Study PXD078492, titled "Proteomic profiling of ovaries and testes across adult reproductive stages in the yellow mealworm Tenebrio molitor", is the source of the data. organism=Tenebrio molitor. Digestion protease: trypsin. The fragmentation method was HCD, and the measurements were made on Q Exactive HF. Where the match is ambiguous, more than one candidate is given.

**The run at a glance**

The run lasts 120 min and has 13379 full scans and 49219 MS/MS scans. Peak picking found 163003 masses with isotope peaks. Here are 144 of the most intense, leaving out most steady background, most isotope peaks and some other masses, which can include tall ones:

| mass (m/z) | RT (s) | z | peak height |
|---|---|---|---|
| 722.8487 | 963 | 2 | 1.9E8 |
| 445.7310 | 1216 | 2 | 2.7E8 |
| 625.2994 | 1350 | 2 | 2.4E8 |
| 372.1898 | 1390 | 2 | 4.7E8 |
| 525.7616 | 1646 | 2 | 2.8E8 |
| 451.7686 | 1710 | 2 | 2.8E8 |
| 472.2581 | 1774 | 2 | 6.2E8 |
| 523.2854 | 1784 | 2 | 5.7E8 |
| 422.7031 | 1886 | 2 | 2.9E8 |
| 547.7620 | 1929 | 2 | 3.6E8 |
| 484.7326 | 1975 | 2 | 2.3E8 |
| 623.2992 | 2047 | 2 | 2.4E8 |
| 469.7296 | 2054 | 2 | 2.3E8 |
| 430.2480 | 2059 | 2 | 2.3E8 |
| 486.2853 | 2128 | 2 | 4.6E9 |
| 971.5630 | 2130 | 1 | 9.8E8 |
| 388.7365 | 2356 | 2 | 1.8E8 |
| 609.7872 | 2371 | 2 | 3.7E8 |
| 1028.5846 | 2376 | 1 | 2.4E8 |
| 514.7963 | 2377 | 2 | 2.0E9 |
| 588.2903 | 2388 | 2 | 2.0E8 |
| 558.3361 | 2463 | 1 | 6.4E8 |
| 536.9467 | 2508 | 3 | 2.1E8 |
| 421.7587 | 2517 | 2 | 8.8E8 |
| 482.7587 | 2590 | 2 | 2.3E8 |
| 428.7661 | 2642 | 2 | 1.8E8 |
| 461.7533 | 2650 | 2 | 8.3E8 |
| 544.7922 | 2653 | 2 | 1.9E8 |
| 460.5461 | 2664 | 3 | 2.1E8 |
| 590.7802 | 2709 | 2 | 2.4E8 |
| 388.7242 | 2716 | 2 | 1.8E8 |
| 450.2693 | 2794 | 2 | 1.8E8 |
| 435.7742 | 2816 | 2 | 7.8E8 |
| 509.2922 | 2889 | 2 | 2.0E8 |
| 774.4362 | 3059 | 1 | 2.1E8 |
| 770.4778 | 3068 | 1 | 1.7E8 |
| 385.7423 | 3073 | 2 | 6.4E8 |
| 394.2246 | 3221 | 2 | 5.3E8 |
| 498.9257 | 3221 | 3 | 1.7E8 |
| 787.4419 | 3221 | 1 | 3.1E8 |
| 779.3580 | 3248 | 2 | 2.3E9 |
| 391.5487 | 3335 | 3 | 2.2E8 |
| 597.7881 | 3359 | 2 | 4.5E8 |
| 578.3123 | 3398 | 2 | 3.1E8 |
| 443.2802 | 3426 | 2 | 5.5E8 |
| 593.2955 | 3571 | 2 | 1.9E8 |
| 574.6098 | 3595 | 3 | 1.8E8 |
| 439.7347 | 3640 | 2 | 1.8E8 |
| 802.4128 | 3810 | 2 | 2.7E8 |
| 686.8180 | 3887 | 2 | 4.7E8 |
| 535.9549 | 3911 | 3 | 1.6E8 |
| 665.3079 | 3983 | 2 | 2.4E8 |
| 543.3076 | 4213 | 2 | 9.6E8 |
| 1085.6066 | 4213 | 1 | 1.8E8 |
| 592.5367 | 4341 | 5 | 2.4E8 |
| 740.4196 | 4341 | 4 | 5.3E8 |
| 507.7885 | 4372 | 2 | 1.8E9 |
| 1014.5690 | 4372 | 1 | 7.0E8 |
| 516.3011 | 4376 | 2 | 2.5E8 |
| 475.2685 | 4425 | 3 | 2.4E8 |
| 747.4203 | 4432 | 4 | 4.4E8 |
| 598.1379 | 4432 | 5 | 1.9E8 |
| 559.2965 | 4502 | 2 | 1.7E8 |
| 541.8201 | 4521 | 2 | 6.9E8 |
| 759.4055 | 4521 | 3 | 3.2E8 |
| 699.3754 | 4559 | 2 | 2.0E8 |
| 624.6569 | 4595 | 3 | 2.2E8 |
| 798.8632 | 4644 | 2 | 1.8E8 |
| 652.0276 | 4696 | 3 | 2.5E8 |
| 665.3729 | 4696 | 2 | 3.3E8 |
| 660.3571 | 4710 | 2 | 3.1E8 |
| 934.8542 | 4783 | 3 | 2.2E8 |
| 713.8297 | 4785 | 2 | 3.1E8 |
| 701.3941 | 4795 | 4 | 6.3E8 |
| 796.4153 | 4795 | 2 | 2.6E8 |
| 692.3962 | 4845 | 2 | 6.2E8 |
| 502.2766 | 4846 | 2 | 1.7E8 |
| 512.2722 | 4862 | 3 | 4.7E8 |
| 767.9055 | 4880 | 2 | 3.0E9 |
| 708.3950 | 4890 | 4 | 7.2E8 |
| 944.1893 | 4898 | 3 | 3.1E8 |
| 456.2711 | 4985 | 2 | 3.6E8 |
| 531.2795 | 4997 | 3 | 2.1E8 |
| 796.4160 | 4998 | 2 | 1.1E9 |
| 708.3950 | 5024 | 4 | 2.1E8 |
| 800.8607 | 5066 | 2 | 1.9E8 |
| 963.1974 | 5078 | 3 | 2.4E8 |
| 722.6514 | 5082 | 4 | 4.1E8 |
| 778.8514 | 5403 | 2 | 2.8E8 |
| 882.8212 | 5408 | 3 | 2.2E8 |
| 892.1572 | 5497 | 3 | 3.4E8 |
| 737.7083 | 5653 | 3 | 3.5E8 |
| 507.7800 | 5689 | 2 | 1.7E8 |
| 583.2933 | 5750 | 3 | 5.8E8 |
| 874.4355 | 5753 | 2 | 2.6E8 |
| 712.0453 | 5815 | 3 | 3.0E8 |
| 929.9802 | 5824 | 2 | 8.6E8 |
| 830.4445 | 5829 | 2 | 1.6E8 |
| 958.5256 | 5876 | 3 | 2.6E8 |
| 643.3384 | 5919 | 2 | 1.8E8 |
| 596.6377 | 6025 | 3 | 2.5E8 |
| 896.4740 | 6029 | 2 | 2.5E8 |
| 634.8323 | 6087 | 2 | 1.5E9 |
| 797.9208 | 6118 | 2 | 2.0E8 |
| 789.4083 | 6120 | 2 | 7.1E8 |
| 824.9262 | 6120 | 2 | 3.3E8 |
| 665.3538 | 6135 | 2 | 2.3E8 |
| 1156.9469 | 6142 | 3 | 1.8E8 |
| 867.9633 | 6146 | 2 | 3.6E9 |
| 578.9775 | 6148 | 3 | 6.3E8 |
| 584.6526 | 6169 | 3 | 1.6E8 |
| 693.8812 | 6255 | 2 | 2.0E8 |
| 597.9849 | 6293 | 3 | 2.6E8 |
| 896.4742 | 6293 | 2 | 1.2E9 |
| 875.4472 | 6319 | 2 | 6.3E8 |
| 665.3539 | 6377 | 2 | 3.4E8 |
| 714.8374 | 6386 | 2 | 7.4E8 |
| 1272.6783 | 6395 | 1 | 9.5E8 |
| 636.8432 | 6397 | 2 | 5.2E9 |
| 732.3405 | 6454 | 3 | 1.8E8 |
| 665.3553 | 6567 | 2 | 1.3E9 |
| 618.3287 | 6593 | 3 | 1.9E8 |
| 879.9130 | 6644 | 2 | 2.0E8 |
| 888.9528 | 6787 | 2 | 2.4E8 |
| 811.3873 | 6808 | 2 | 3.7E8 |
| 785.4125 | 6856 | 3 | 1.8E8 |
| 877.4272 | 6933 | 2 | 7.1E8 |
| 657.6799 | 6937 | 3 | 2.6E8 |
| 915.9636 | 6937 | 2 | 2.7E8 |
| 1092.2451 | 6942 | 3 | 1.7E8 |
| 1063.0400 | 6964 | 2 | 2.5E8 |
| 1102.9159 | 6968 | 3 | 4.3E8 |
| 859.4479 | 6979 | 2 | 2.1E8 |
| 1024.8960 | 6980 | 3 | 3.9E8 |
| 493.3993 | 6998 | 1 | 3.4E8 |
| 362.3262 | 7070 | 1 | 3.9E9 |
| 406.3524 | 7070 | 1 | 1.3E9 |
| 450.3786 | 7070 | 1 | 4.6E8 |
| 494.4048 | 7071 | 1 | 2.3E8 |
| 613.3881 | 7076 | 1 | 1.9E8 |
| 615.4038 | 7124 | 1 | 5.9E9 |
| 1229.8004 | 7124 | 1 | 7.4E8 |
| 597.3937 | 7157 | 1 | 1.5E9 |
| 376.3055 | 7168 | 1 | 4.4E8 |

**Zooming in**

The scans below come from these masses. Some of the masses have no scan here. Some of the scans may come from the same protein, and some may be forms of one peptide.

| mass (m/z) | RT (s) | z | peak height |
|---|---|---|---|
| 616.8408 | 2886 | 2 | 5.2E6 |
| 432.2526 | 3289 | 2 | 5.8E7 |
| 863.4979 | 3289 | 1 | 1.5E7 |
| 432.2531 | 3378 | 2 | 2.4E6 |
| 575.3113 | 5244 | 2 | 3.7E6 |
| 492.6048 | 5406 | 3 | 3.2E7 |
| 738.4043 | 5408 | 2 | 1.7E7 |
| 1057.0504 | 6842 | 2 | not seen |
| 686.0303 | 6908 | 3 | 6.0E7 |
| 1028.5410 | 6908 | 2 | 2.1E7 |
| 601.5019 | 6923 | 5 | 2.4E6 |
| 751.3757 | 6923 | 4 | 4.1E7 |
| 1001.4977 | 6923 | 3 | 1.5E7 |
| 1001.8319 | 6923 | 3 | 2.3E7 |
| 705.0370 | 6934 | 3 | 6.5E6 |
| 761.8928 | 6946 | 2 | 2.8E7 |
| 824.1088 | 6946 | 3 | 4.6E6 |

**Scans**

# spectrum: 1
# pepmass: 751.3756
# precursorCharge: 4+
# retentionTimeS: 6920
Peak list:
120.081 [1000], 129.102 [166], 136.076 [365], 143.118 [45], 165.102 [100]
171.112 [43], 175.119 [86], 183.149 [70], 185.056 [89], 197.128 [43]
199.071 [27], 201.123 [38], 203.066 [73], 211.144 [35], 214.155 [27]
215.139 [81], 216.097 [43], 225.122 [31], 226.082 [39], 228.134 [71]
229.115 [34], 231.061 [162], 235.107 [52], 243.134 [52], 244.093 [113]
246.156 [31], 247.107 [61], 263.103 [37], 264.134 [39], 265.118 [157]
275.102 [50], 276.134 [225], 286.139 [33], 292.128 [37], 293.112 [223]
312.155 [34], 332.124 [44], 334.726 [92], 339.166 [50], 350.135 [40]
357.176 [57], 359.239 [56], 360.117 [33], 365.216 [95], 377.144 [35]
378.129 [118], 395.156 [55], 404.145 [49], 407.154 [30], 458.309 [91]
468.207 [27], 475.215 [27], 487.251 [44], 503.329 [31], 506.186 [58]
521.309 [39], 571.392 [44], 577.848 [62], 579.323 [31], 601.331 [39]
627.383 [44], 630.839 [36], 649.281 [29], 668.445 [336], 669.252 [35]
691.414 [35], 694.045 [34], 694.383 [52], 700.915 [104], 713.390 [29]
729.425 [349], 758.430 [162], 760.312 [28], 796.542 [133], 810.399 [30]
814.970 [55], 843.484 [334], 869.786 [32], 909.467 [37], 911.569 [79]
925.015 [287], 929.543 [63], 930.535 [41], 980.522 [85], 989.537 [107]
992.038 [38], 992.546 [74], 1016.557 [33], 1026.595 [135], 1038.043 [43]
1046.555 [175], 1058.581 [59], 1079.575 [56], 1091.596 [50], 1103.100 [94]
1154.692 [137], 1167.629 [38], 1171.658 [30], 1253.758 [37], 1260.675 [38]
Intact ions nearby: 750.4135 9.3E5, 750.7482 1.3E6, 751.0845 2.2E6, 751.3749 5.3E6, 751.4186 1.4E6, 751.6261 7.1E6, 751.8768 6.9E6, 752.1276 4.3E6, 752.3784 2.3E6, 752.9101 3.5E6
Labelled peaks:
120.08	imm(F)
136.08	imm(Y)
143.12	int. GI-CO
171.11	int. GI
175.12	y1
183.15	int. PI-CO
203.07	a2
211.14	int. PI
215.14	int. EL-CO
216.10	int. NE-CO
225.12	int. EL-H2O
226.08	int. NE-H2O
228.13	int. LN
231.06	b2
235.11	int. DF-CO
243.13	int. EL
244.09	int. NE
246.16	y2
263.10	int. DF
264.13	int. QY-CO
265.12	int. YE-CO
275.10	int. YE-H2O
276.13	int. FQ
286.14	int. GID
292.13	int. QY
293.11	int. YE
334.73	y6 2+
339.17	int. ELN-H2O
350.14	a3
357.18	int. ELN
359.24	y3
360.12	b3-H2O
378.13	b3
407.15	int. NEY
458.31	y4
487.25	int. KDDK
506.19	b4
571.39	y5
577.85	y10 2+
627.38	y11 2+
668.45	y6
669.25	b5
700.92	y12 2+
758.43	y13 2+
796.54	y7
814.97	y14 2+
843.48	y15 2+
911.57	y8
925.02	y16 2+
980.52	y17-H2O 2+
989.54	y17 2+
1026.60	y9
1038.04	y18-NH3 2+
1046.56	y18 2+
1103.10	y19 2+
1154.69	y10
1167.63	y20 2+
1253.76	y11
Proposed sequence: DDFQYELNEYGIDFVKDDKPIVLAR
How sure: 99%

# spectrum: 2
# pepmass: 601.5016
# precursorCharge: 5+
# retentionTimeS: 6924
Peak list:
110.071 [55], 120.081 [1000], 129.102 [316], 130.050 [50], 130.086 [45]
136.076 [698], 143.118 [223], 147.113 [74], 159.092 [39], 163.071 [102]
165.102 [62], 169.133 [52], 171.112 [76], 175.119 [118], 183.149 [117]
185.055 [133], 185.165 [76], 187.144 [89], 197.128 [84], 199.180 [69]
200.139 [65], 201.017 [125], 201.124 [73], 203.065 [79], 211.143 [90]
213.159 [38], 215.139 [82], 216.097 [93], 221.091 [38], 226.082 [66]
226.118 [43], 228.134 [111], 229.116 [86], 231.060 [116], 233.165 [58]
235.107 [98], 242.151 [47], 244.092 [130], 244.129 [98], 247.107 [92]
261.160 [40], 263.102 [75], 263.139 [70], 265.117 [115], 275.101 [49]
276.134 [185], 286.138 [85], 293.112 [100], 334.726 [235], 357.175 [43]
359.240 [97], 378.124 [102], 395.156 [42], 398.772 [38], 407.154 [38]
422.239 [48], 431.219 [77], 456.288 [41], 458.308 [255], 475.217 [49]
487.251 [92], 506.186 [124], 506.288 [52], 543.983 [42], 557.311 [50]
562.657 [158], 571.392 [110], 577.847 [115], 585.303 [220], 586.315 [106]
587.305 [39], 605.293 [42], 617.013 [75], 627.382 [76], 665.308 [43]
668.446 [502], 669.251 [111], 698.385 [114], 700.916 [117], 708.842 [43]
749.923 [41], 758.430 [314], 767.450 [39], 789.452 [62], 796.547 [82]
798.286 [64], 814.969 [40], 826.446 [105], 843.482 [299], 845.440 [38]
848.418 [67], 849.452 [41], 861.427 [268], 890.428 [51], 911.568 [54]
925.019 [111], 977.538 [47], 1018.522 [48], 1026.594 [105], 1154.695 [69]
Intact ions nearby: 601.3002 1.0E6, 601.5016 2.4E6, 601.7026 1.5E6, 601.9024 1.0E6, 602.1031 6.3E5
Labelled peaks:
120.08	imm(F)
136.08	imm(Y)
143.12	int. GI-CO
171.11	int. GI
175.12	y1
183.15	int. PI-CO
185.17	int. IV-CO
200.14	int. LN-CO
201.12	int. ID-CO
203.07	a2
211.14	int. PI
213.16	int. IV
216.10	int. NE-CO
221.09	int. YG
226.08	int. NE-H2O
228.13	int. LN
229.12	int. ID
231.06	b2
235.11	int. DF-CO
244.09	int. NE
244.13	int. KD
263.10	int. DF
265.12	int. YE-CO
275.10	int. YE-H2O
276.13	int. FQ
286.14	int. GID
293.11	int. YE
334.73	y6 2+
357.18	int. ELN
359.24	y3
378.12	b3
398.77	y7 2+
407.15	int. NEY
456.29	y8 2+
458.31	y4
487.25	int. KDDK
506.19	b4
562.66	y15 3+
571.39	y5
577.85	y10 2+
617.01	y16 3+
627.38	y11 2+
668.45	y6
669.25	b5
700.92	y12 2+
749.92	y13-NH3 2+
758.43	y13 2+
796.55	y7
798.29	b6
814.97	y14 2+
843.48	y15 2+
911.57	y8
925.02	y16 2+
1026.59	y9
1154.70	y10
Proposed sequence: DDFQYELNEYGIDFVKDDKPIVLAR with an M+1 precursor
How sure: 98%

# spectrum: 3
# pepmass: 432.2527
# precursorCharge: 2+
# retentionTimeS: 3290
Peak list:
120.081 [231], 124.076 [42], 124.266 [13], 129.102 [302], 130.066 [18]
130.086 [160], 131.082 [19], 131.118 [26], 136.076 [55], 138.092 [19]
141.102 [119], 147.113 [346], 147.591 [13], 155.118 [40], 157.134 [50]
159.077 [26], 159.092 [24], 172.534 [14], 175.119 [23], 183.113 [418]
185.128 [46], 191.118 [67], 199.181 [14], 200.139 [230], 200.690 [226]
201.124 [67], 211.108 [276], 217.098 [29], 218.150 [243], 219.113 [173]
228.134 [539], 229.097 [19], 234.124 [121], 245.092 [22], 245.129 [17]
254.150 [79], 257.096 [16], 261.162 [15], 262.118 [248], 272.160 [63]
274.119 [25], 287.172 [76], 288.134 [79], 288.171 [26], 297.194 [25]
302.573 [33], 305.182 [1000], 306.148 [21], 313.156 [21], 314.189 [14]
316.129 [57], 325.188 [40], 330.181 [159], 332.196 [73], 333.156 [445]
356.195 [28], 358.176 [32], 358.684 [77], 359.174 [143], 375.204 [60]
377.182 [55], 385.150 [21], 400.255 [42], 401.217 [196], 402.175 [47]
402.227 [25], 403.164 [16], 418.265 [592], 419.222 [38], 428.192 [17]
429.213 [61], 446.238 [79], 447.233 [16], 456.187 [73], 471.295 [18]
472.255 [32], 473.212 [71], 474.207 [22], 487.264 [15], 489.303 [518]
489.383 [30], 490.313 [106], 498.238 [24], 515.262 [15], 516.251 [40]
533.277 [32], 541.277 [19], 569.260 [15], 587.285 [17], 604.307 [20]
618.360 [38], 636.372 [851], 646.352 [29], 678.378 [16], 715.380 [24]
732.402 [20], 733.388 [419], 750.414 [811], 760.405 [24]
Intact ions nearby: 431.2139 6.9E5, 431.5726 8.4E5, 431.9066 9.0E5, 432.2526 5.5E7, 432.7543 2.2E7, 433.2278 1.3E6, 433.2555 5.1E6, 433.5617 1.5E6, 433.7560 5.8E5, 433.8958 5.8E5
Labelled peaks:
120.08	imm(F)
129.10	y1-H2O
130.09	y1-NH3
131.08	int. SA-CO
147.11	y1
157.13	int. AI-CO
159.08	int. SA
185.13	int. AI
191.12	int. FA-CO
200.14	a2
201.12	y2-NH3
211.11	b2-NH3
218.15	y2
219.11	int. FA
228.13	b2
234.12	int. NF-CO
254.15	int. AIS-H2O
262.12	int. NF
272.16	int. AIS
287.17	y3-H2O
305.18	y3
332.20	int. FAI
333.16	int. NFA
358.18	b3-NH3
375.20	b3
400.26	y4-H2O
418.27	y4
429.21	b4-NH3
446.24	b4
471.30	y5-H2O
489.30	y5
618.36	y6-H2O
636.37	y6
646.35	b6
732.40	y7-H2O
733.39	y7-NH3
750.41	y7
Proposed sequence: INFAISAK
How sure: 99%

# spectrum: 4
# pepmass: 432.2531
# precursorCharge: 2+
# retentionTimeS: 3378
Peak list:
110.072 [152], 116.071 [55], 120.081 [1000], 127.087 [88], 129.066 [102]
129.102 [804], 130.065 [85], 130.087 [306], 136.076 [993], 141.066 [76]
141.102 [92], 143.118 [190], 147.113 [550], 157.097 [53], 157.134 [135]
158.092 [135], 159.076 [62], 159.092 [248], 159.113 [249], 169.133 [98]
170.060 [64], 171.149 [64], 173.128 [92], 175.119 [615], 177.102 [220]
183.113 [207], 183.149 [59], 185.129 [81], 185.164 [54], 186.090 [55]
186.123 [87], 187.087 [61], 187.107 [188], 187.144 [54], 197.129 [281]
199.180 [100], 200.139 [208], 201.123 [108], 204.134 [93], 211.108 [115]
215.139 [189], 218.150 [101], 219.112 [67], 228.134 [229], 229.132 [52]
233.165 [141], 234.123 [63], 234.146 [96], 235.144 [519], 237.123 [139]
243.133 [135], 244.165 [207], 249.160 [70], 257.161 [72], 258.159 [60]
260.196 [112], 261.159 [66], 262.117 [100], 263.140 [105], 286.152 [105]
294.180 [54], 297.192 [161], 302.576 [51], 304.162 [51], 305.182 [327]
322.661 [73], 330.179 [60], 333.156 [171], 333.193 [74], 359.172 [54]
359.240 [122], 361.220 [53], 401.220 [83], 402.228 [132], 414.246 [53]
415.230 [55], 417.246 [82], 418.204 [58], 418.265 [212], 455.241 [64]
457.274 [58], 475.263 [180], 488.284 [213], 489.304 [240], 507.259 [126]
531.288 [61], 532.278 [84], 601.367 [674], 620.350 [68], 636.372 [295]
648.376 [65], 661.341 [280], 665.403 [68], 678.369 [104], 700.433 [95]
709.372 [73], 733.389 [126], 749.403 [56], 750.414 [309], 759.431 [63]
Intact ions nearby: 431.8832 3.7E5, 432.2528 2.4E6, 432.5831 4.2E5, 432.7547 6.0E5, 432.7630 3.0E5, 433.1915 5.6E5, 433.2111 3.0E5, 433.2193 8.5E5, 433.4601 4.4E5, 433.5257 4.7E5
Same precursor as scan 3. The peaks in common include that scan's b2, y1, y2, y3, y4, y5, y6 and y7.
Labelled peaks:
120.08	imm(F)
129.10	y1-H2O
130.09	y1-NH3
147.11	y1
200.14	a2
201.12	y2-NH3
211.11	b2-NH3
218.15	y2
228.13	b2
305.18	y3
333.16	int. NFA
418.27	y4
489.30	y5
636.37	y6
733.39	y7-NH3
750.41	y7
Proposed sequence: INFAISAK
How sure: 99%

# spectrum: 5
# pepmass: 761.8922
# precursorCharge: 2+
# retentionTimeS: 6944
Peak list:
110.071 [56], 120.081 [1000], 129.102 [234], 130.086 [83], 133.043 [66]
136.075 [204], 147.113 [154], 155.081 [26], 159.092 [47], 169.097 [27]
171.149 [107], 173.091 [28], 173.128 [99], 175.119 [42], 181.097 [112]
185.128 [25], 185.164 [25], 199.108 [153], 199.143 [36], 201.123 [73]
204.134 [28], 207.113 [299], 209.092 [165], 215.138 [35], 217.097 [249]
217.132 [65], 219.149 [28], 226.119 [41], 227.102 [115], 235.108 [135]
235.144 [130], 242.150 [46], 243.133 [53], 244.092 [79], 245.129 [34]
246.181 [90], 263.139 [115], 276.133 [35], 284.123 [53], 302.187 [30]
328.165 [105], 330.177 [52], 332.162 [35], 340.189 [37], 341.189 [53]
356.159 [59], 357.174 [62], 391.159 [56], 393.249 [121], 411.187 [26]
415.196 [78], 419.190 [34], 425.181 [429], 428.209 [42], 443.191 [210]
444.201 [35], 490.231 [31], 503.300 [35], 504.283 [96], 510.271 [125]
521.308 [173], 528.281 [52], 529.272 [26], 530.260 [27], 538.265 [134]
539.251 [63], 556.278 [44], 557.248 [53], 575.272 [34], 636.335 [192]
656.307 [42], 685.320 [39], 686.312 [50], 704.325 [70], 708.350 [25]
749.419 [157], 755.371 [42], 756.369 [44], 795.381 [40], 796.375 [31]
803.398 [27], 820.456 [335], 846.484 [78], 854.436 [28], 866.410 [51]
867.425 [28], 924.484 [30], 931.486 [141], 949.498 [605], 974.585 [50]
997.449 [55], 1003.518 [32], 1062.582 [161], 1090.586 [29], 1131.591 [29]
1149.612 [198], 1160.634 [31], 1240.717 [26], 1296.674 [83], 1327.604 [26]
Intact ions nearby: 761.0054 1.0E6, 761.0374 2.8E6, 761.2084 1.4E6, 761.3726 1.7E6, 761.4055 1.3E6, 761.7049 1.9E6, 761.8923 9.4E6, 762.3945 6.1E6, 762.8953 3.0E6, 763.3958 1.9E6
Labelled peaks:
120.08	imm(F)
129.10	y1-H2O
130.09	y1-NH3
147.11	y1
173.13	int. SI-CO
185.13	int. AL
199.11	a2
201.12	int. SI
207.11	int. FS-CO
209.09	b2-H2O
215.14	int. IE-CO
217.10	int. FS-H2O
217.13	int. PF-CO
227.10	b2
235.11	int. FS
243.13	int. IE
244.09	int. DQ
245.13	int. PF
246.18	y2
276.13	int. QF
332.16	int. PFS
356.16	b3-H2O
357.17	int. LDQ
391.16	int. DQF
393.25	y3
443.19	b4-H2O
490.23	int. DQFV
503.30	y4-H2O
504.28	y4-NH3
521.31	y4
556.28	b5-H2O
636.34	y5
685.32	b6-H2O
749.42	y6
820.46	y7
931.49	y8-H2O
949.50	y8
1062.58	y9
1149.61	y10
1296.67	y11
Proposed sequence: EPFSIEALDQFVK
How sure: 99%

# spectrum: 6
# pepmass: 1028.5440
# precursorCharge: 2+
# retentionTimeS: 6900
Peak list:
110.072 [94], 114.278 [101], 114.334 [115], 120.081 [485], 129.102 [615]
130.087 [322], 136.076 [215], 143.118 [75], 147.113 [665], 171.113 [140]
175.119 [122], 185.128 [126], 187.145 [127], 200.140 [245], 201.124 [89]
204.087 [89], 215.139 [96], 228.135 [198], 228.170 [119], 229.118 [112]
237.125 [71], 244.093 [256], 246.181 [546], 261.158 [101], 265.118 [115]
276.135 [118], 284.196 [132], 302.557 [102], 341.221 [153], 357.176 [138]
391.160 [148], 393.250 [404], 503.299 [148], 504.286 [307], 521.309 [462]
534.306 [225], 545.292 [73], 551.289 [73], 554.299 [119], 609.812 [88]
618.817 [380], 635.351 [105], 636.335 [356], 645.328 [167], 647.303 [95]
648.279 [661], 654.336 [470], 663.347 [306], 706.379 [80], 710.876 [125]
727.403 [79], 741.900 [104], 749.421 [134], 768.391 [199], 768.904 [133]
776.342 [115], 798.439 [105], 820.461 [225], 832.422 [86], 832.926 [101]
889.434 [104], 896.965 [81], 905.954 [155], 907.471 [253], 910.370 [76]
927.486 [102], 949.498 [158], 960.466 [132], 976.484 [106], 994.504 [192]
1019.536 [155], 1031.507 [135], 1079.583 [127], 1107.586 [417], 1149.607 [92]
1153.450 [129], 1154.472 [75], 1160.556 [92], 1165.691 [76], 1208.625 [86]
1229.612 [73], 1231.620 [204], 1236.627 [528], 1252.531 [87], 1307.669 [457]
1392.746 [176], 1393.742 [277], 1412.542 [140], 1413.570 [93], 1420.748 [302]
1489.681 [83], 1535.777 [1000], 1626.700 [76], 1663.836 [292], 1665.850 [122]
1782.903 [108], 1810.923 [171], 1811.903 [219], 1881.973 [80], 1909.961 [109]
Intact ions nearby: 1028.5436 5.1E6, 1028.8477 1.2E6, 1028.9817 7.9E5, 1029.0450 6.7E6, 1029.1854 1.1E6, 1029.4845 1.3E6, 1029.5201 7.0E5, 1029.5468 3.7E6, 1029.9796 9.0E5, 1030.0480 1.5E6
Relative to scan 5, the neutral mass is about 533.30 Da heavier. Shared peaks include that scan's y2, y3, y4, y5, y6, y7, y8 and y10.
Labelled peaks:
120.08	imm(F)
129.10	y1-H2O
130.09	y1-NH3
136.08	imm(Y)
147.11	y1
185.13	int. AL
187.15	int. TL-CO
201.12	int. SI
215.14	int. TL
228.17	y2-H2O
229.12	int. LD
237.13	a2
244.09	int. DQ
246.18	y2
265.12	b2
276.14	int. QF
357.18	int. LDQ
391.16	int. DQF
393.25	y3
503.30	y4-H2O
504.29	y4-NH3
521.31	y4
534.31	b4
545.29	b9-H2O 2+
554.30	b9 2+
609.81	b10-H2O 2+
618.82	b10 2+
635.35	a5
636.34	y5
645.33	int. PFSIEA
654.34	b11 2+
663.35	b5
710.88	b12 2+
749.42	y6
768.39	b13 2+
820.46	y7
832.42	b14 2+
832.93	b14 2+ M+1
905.95	b15 2+
907.47	b7
949.50	y8
976.48	b8-H2O
994.50	b8
1019.54	precursor-H2O 2+
1079.58	a9
1107.59	b9
1149.61	y10
1208.63	a10
1236.63	b10
1307.67	b11
1392.75	a12
1393.74	y12
1420.75	b12
1535.78	b13
1663.84	b14
1881.97	a16
1909.96	b16
Proposed sequence: YTLREPFSIEALDQFVK
How sure: 99%

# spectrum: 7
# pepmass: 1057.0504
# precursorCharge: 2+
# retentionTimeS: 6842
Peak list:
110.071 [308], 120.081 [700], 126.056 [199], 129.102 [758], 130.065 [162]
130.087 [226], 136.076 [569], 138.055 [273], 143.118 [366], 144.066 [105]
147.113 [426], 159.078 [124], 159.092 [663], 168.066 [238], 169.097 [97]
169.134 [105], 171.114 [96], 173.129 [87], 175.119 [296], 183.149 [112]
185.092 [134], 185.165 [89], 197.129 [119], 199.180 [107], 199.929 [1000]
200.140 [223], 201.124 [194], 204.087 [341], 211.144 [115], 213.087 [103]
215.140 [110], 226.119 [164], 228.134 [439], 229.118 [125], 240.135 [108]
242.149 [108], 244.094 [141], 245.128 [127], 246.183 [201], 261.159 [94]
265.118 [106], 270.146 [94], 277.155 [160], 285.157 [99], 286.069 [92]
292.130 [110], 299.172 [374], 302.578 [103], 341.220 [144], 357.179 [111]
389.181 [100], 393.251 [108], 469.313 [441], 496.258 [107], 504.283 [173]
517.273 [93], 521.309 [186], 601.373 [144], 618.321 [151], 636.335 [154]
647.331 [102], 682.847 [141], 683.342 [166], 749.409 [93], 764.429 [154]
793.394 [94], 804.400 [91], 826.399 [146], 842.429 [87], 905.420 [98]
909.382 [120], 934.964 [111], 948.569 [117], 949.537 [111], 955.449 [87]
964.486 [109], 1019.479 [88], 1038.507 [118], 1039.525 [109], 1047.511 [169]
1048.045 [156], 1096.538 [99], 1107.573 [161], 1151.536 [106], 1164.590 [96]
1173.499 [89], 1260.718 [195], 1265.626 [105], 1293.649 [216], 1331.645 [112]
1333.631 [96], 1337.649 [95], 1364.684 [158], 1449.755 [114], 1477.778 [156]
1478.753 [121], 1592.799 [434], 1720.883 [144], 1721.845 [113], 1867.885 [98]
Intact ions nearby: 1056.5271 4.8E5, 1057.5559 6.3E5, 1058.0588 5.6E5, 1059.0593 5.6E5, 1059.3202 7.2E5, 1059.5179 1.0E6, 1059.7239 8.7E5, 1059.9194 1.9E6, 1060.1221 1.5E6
Relative to scan 6, this peptide measures about 57.01 Da heavier. Shared peaks include that scan's b2, y1, y2, y3, y4 and y5. Shifted by that mass, divided by the ion's charge: scan 6's b7 to 964.49, b10 to 1293.65, b10 2+ to 647.33, b11 to 1364.68, b11 2+ to 682.85.
Labelled peaks:
120.08	imm(F)
129.10	y1-H2O
130.09	y1-NH3
136.08	imm(Y)
147.11	y1
246.18	y2
265.12	b2
357.18	int. LDQ
393.25	y3
504.28	y4-NH3
517.27	b4-NH3
521.31	y4
618.32	y5-H2O
636.34	y5
647.33	b10 2+
682.85	b11 2+
683.34	b11 2+ M+1
964.49	b7
1048.05	precursor-H2O 2+
1293.65	b10
1364.68	b11
1477.78	b12
1592.80	b13
Proposed sequence: YTLRE[Carbamidomethyl]PFSIEALDQFVK
How sure: 60%
Other possibilities: YTLREPFSIE[Carbamidomethyl]ALDQFVK 10%; something unlisted 30%

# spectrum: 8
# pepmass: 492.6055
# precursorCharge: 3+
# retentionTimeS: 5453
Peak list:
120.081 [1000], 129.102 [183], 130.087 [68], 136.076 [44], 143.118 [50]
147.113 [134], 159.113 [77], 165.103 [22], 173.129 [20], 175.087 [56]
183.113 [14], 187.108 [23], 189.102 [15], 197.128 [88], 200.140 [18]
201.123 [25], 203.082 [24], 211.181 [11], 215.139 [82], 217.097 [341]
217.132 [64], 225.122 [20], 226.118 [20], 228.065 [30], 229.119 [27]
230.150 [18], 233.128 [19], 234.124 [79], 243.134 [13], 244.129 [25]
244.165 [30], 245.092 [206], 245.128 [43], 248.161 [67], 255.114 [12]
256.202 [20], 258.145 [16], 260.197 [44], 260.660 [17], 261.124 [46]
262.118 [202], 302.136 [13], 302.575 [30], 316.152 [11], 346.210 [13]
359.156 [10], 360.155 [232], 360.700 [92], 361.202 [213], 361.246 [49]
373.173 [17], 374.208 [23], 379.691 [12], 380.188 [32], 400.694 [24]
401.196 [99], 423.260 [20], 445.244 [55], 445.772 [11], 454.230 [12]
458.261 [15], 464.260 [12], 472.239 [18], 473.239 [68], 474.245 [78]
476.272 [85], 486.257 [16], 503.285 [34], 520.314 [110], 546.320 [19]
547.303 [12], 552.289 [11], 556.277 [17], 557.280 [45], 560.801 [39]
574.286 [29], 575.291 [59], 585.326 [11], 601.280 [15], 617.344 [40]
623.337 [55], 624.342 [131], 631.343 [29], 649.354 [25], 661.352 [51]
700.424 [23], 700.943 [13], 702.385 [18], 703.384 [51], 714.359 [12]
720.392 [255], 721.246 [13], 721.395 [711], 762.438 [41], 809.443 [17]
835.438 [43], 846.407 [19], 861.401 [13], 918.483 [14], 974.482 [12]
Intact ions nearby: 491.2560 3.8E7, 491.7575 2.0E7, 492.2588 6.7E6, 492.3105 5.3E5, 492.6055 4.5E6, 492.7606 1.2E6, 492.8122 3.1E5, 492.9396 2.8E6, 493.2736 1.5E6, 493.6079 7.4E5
Labelled peaks:
129.10	y1-H2O
130.09	y1-NH3
136.08	imm(Y)
147.11	y1
215.14	a2
225.12	b2-H2O
243.13	b2
260.20	y2
260.66	y4 2+
423.26	y3
445.77	y7 2+
503.29	y8 2+
520.31	y4
552.29	y9-NH3 2+
560.80	y9 2+
617.34	y10 2+
631.34	y5-H2O
649.35	y5
714.36	b6
762.44	y6
809.44	b7-H2O
Proposed sequence: Q[Deamidated]LLDDKLEPYLK
How sure: 90%

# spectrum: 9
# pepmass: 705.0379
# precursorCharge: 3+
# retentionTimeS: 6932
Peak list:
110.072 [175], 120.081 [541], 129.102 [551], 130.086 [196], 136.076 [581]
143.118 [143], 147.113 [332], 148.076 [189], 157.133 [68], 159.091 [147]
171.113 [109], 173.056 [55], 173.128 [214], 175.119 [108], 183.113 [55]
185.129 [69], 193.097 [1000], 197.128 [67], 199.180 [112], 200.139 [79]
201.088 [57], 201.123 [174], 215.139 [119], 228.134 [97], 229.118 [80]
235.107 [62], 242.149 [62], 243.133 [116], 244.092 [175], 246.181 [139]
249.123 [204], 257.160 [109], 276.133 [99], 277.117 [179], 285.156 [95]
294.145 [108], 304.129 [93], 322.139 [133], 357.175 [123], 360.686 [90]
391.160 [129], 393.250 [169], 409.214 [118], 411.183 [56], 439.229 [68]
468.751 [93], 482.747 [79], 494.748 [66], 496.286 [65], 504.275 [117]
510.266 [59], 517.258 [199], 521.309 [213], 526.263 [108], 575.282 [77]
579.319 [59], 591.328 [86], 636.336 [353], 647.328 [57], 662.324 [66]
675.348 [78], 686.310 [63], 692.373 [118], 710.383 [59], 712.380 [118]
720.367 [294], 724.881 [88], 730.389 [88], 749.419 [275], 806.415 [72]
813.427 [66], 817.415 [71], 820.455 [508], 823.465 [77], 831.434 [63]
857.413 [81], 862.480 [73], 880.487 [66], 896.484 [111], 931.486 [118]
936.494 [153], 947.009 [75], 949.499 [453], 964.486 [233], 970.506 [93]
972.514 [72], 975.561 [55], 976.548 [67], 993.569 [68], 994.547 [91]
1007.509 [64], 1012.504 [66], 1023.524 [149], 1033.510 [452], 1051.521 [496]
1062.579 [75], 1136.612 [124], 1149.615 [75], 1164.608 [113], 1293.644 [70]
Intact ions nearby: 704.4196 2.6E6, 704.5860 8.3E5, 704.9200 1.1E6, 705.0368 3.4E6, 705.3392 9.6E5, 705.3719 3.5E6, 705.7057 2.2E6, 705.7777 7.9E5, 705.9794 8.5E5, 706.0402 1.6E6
Relative to scan 6, this peptide measures about 57.02 Da heavier. The peaks in common include scan 6's y2, y3, y4, y5, y6, y7, y8 and y10. Moved by the same mass: scan 6's b2 to 322.14, b4 to 591.33, b5 to 720.37, b7 to 964.49, b8 to 1051.52.
Labelled peaks:
120.08	imm(F)
129.10	y1-H2O
130.09	y1-NH3
136.08	imm(Y)
147.11	y1
157.13	int. AL-CO
173.13	int. SI-CO
183.11	int. SI-H2O
185.13	int. AL
193.10	a1
197.13	y3 2+
201.09	int. EA
201.12	int. SI
215.14	int. TL
229.12	int. LD
235.11	int. FS
243.13	int. IE
244.09	int. DQ
246.18	y2
276.13	int. QF
294.15	a2
304.13	b2-H2O
322.14	b2
357.18	int. LDQ
360.69	b5 2+
391.16	int. DQF
393.25	y3
409.21	b6 2+
482.75	b7 2+
496.29	int. LREP
517.26	b8-H2O 2+
521.31	y4
526.26	b8 2+
591.33	b4
636.34	y5
647.33	b10 2+
692.37	a5
720.37	b5
730.39	b12-H2O 2+
749.42	y6
817.42	b6
820.46	y7
831.43	y14-NH3 2+
896.48	y15 2+
931.49	y8-H2O
936.49	a7
947.01	y16 2+
949.50	y8
964.49	b7
1023.52	a8
1033.51	b8-H2O
1051.52	b8
1062.58	y9
1136.61	a9
1149.62	y10
1164.61	b9
1293.64	b10
Proposed sequence: [Carbamidomethyl]-YTLREPFSIEALDQFVK
How sure: 80%
Other possibilities: something unlisted 20%

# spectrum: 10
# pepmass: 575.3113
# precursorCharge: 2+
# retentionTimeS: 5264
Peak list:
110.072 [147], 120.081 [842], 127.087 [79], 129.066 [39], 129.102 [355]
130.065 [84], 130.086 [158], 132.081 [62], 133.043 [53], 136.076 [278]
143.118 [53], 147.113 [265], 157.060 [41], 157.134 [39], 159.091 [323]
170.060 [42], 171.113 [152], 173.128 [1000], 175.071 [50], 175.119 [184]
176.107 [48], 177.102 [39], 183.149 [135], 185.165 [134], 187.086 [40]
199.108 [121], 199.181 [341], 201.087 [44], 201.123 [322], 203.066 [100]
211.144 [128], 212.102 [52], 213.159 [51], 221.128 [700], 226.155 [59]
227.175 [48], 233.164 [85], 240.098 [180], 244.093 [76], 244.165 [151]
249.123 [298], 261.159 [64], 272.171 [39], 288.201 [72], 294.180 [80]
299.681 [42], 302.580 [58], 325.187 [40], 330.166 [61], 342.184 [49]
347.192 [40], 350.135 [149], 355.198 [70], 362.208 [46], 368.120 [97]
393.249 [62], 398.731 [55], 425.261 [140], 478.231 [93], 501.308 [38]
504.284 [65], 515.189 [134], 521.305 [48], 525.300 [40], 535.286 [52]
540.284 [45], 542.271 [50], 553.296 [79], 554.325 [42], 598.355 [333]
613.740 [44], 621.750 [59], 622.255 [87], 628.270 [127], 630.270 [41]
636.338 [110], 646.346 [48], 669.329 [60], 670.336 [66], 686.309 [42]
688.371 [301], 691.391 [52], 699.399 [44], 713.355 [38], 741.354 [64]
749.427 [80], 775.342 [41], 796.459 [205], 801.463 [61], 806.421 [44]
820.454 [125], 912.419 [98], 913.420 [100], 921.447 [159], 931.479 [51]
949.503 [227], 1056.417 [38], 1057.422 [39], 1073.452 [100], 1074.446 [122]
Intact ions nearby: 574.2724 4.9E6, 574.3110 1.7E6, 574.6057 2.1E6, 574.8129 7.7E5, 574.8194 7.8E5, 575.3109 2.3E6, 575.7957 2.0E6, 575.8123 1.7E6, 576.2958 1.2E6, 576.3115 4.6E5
Against scan 5, the neutral mass is about 373.16 Da lighter. Recurring here: scan 5's y1, y3, y4, y5, y6, y7 and y8.
Labelled peaks:
120.08	imm(F)
129.10	y1-H2O
130.09	y1-NH3
147.11	y1
173.13	a2
201.12	b2
330.17	b3
393.25	y3
504.28	y4-NH3
521.31	y4
636.34	y5
749.43	y6
820.45	y7
931.48	y8-H2O
949.50	y8
Proposed sequence: SIEALDQFVK
How sure: 99%

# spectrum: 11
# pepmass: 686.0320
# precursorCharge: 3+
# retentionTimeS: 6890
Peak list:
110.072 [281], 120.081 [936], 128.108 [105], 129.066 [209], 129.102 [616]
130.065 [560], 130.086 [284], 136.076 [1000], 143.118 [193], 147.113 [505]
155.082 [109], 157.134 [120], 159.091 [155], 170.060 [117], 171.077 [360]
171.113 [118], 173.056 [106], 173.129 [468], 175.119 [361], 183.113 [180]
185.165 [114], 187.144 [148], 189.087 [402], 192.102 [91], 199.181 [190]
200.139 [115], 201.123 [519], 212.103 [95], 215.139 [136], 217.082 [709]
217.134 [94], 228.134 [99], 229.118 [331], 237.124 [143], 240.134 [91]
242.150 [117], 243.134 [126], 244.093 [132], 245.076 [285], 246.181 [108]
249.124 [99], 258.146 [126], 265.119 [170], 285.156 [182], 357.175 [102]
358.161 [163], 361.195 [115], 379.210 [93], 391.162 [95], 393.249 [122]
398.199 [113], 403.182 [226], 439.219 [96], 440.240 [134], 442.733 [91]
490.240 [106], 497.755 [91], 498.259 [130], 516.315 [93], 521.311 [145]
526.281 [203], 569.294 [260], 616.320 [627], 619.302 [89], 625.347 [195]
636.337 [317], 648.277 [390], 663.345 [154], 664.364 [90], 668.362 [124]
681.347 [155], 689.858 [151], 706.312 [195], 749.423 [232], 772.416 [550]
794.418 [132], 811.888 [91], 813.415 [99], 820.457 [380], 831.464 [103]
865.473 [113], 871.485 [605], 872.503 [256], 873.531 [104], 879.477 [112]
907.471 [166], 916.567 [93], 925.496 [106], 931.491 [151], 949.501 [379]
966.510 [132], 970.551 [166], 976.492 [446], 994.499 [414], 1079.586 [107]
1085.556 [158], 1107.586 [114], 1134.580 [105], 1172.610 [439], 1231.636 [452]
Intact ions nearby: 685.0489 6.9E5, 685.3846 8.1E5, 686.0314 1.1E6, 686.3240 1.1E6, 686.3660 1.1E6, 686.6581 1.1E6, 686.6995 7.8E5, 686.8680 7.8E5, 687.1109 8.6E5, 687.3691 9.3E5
Same neutral mass as scan 6, in a different charge state and at about the same time. Recurring here: scan 6's y1, y2, y3, y4, y5, y6, y7 and y8.
Labelled peaks:
120.08	imm(F)
129.10	y1-H2O
130.09	y1-NH3
136.08	imm(Y)
147.11	y1
237.12	a2
246.18	y2
265.12	b2
357.18	int. LDQ
391.16	int. DQF
393.25	y3
497.76	b8 2+
521.31	y4
619.30	y5-NH3
636.34	y5
663.35	b5
749.42	y6
820.46	y7
879.48	a7
907.47	b7
931.49	y8-H2O
949.50	y8
966.51	a8
976.49	b8-H2O
994.50	b8
1079.59	a9
1107.59	b9
Proposed sequence: YTLREPFSIEALDQFVK
How sure: 99%

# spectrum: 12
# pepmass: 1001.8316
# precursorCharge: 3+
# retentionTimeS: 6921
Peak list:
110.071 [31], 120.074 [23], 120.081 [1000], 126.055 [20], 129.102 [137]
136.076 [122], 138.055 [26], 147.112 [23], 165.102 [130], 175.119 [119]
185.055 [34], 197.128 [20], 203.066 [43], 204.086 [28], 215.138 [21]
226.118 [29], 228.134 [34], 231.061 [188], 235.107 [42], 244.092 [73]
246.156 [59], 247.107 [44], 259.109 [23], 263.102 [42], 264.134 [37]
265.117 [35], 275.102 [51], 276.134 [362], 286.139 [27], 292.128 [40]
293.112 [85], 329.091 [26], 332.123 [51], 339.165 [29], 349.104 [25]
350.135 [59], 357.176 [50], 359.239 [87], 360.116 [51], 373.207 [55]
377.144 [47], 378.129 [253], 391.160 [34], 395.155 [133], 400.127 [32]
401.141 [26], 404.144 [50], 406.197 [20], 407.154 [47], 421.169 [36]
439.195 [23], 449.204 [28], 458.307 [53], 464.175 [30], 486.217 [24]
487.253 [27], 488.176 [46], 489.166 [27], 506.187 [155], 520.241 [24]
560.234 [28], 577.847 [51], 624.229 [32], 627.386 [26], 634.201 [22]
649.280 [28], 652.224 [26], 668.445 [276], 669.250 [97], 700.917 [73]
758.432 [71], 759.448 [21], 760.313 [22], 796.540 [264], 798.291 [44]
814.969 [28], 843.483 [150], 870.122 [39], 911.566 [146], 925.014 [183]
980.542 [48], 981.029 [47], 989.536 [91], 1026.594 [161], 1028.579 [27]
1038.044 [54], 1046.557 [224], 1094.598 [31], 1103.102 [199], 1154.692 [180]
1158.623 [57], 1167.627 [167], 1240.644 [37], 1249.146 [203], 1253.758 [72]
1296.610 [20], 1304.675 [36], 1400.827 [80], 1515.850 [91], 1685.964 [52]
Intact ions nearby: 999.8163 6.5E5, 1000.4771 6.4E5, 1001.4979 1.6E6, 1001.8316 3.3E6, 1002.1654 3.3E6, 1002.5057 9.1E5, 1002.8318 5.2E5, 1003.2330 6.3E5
Labelled peaks:
120.08	imm(F)
136.08	imm(Y)
175.12	y1
203.07	a2
228.13	int. LN
231.06	b2
235.11	int. DF-CO
244.09	int. NE
246.16	y2
263.10	int. DF
264.13	int. QY-CO
265.12	int. YE-CO
275.10	int. YE-H2O
276.13	int. FQ
286.14	int. GID
292.13	int. QY
293.11	int. YE
339.17	int. ELN-H2O
350.14	a3
357.18	int. ELN
359.24	y3
360.12	b3-H2O
378.13	b3
391.16	int. DFQ
406.20	int. YEL
407.15	int. NEY
421.17	int. QYE
439.20	int. FQY
449.20	int. YGID
458.31	y4
464.18	int. NEYG
486.22	int. ELNE
487.25	int. KDDK
488.18	b4-H2O
489.17	b4-NH3
506.19	b4
520.24	int. YELN
577.85	y10 2+
627.39	y11 2+
652.22	b5-NH3
668.45	y6
669.25	b5
700.92	y12 2+
758.43	y13 2+
796.54	y7
798.29	b6
814.97	y14 2+
843.48	y15 2+
911.57	y8
925.01	y16 2+
981.03	y17-NH3 2+
989.54	y17 2+
1026.59	y9
1038.04	y18-NH3 2+
1046.56	y18 2+
1103.10	y19 2+
1154.69	y10
1158.62	y20-H2O 2+
1167.63	y20 2+
1240.64	y21-NH3 2+
1249.15	y21 2+
1253.76	y11
1304.68	y22-NH3 2+
1400.83	y12
1515.85	y13
1685.96	y15
Proposed sequence: DDFQYELNEYGIDFVKDDKPIVLAR with an M+1 precursor
How sure: 99%

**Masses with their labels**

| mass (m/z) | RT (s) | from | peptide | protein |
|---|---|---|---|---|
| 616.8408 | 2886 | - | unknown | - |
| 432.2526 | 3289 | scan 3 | INFAISAK | Xaa-Pro dipeptidase (A0A8J6HBC0) |
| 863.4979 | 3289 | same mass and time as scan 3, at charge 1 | INFAISAK | Xaa-Pro dipeptidase (A0A8J6HBC0) |
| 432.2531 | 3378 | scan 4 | INFAISAK | Xaa-Pro dipeptidase (A0A8J6HBC0) |
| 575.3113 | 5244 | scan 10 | SIEALDQFVK | Xaa-Pro dipeptidase (A0A8J6HBC0) |
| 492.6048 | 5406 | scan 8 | Q[Deamidated]LLDDKLEPYLK | Xaa-Pro dipeptidase (A0A8J6HBC0) |
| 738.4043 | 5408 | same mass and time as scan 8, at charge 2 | Q[Deamidated]LLDDKLEPYLK | Xaa-Pro dipeptidase (A0A8J6HBC0) |
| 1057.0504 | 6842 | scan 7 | YTLRE[Carbamidomethyl]PFSIEALDQFVK (uncertain) | Xaa-Pro dipeptidase (A0A8J6HBC0), if the peptide is right |
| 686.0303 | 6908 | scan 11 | YTLREPFSIEALDQFVK | Xaa-Pro dipeptidase (A0A8J6HBC0) |
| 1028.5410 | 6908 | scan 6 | YTLREPFSIEALDQFVK | Xaa-Pro dipeptidase (A0A8J6HBC0) |
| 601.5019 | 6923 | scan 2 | DDFQYELNEYGIDFVKDDKPIVLAR with an M+1 precursor | Xaa-Pro dipeptidase (A0A8J6HBC0) |
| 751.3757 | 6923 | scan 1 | DDFQYELNEYGIDFVKDDKPIVLAR | Xaa-Pro dipeptidase (A0A8J6HBC0) |
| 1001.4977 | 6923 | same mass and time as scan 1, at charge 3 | DDFQYELNEYGIDFVKDDKPIVLAR | Xaa-Pro dipeptidase (A0A8J6HBC0) |
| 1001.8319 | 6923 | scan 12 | DDFQYELNEYGIDFVKDDKPIVLAR with an M+1 precursor | Xaa-Pro dipeptidase (A0A8J6HBC0) |
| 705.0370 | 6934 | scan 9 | [Carbamidomethyl]-YTLREPFSIEALDQFVK (uncertain) | Xaa-Pro dipeptidase (A0A8J6HBC0), if the peptide is right |
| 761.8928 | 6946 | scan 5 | EPFSIEALDQFVK | Xaa-Pro dipeptidase (A0A8J6HBC0) |
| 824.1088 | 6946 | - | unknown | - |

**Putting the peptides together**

- Scans 1, 2, 3, 4, 5, 6, 8, 10, 11 and 12: 6 peptides of Xaa-Pro dipeptidase (GEV33_007111, A0A8J6HBC0). These scans cover residues 288-320 and 327-355 of its 2178 residues. Scans 7 and 9 may belong here too.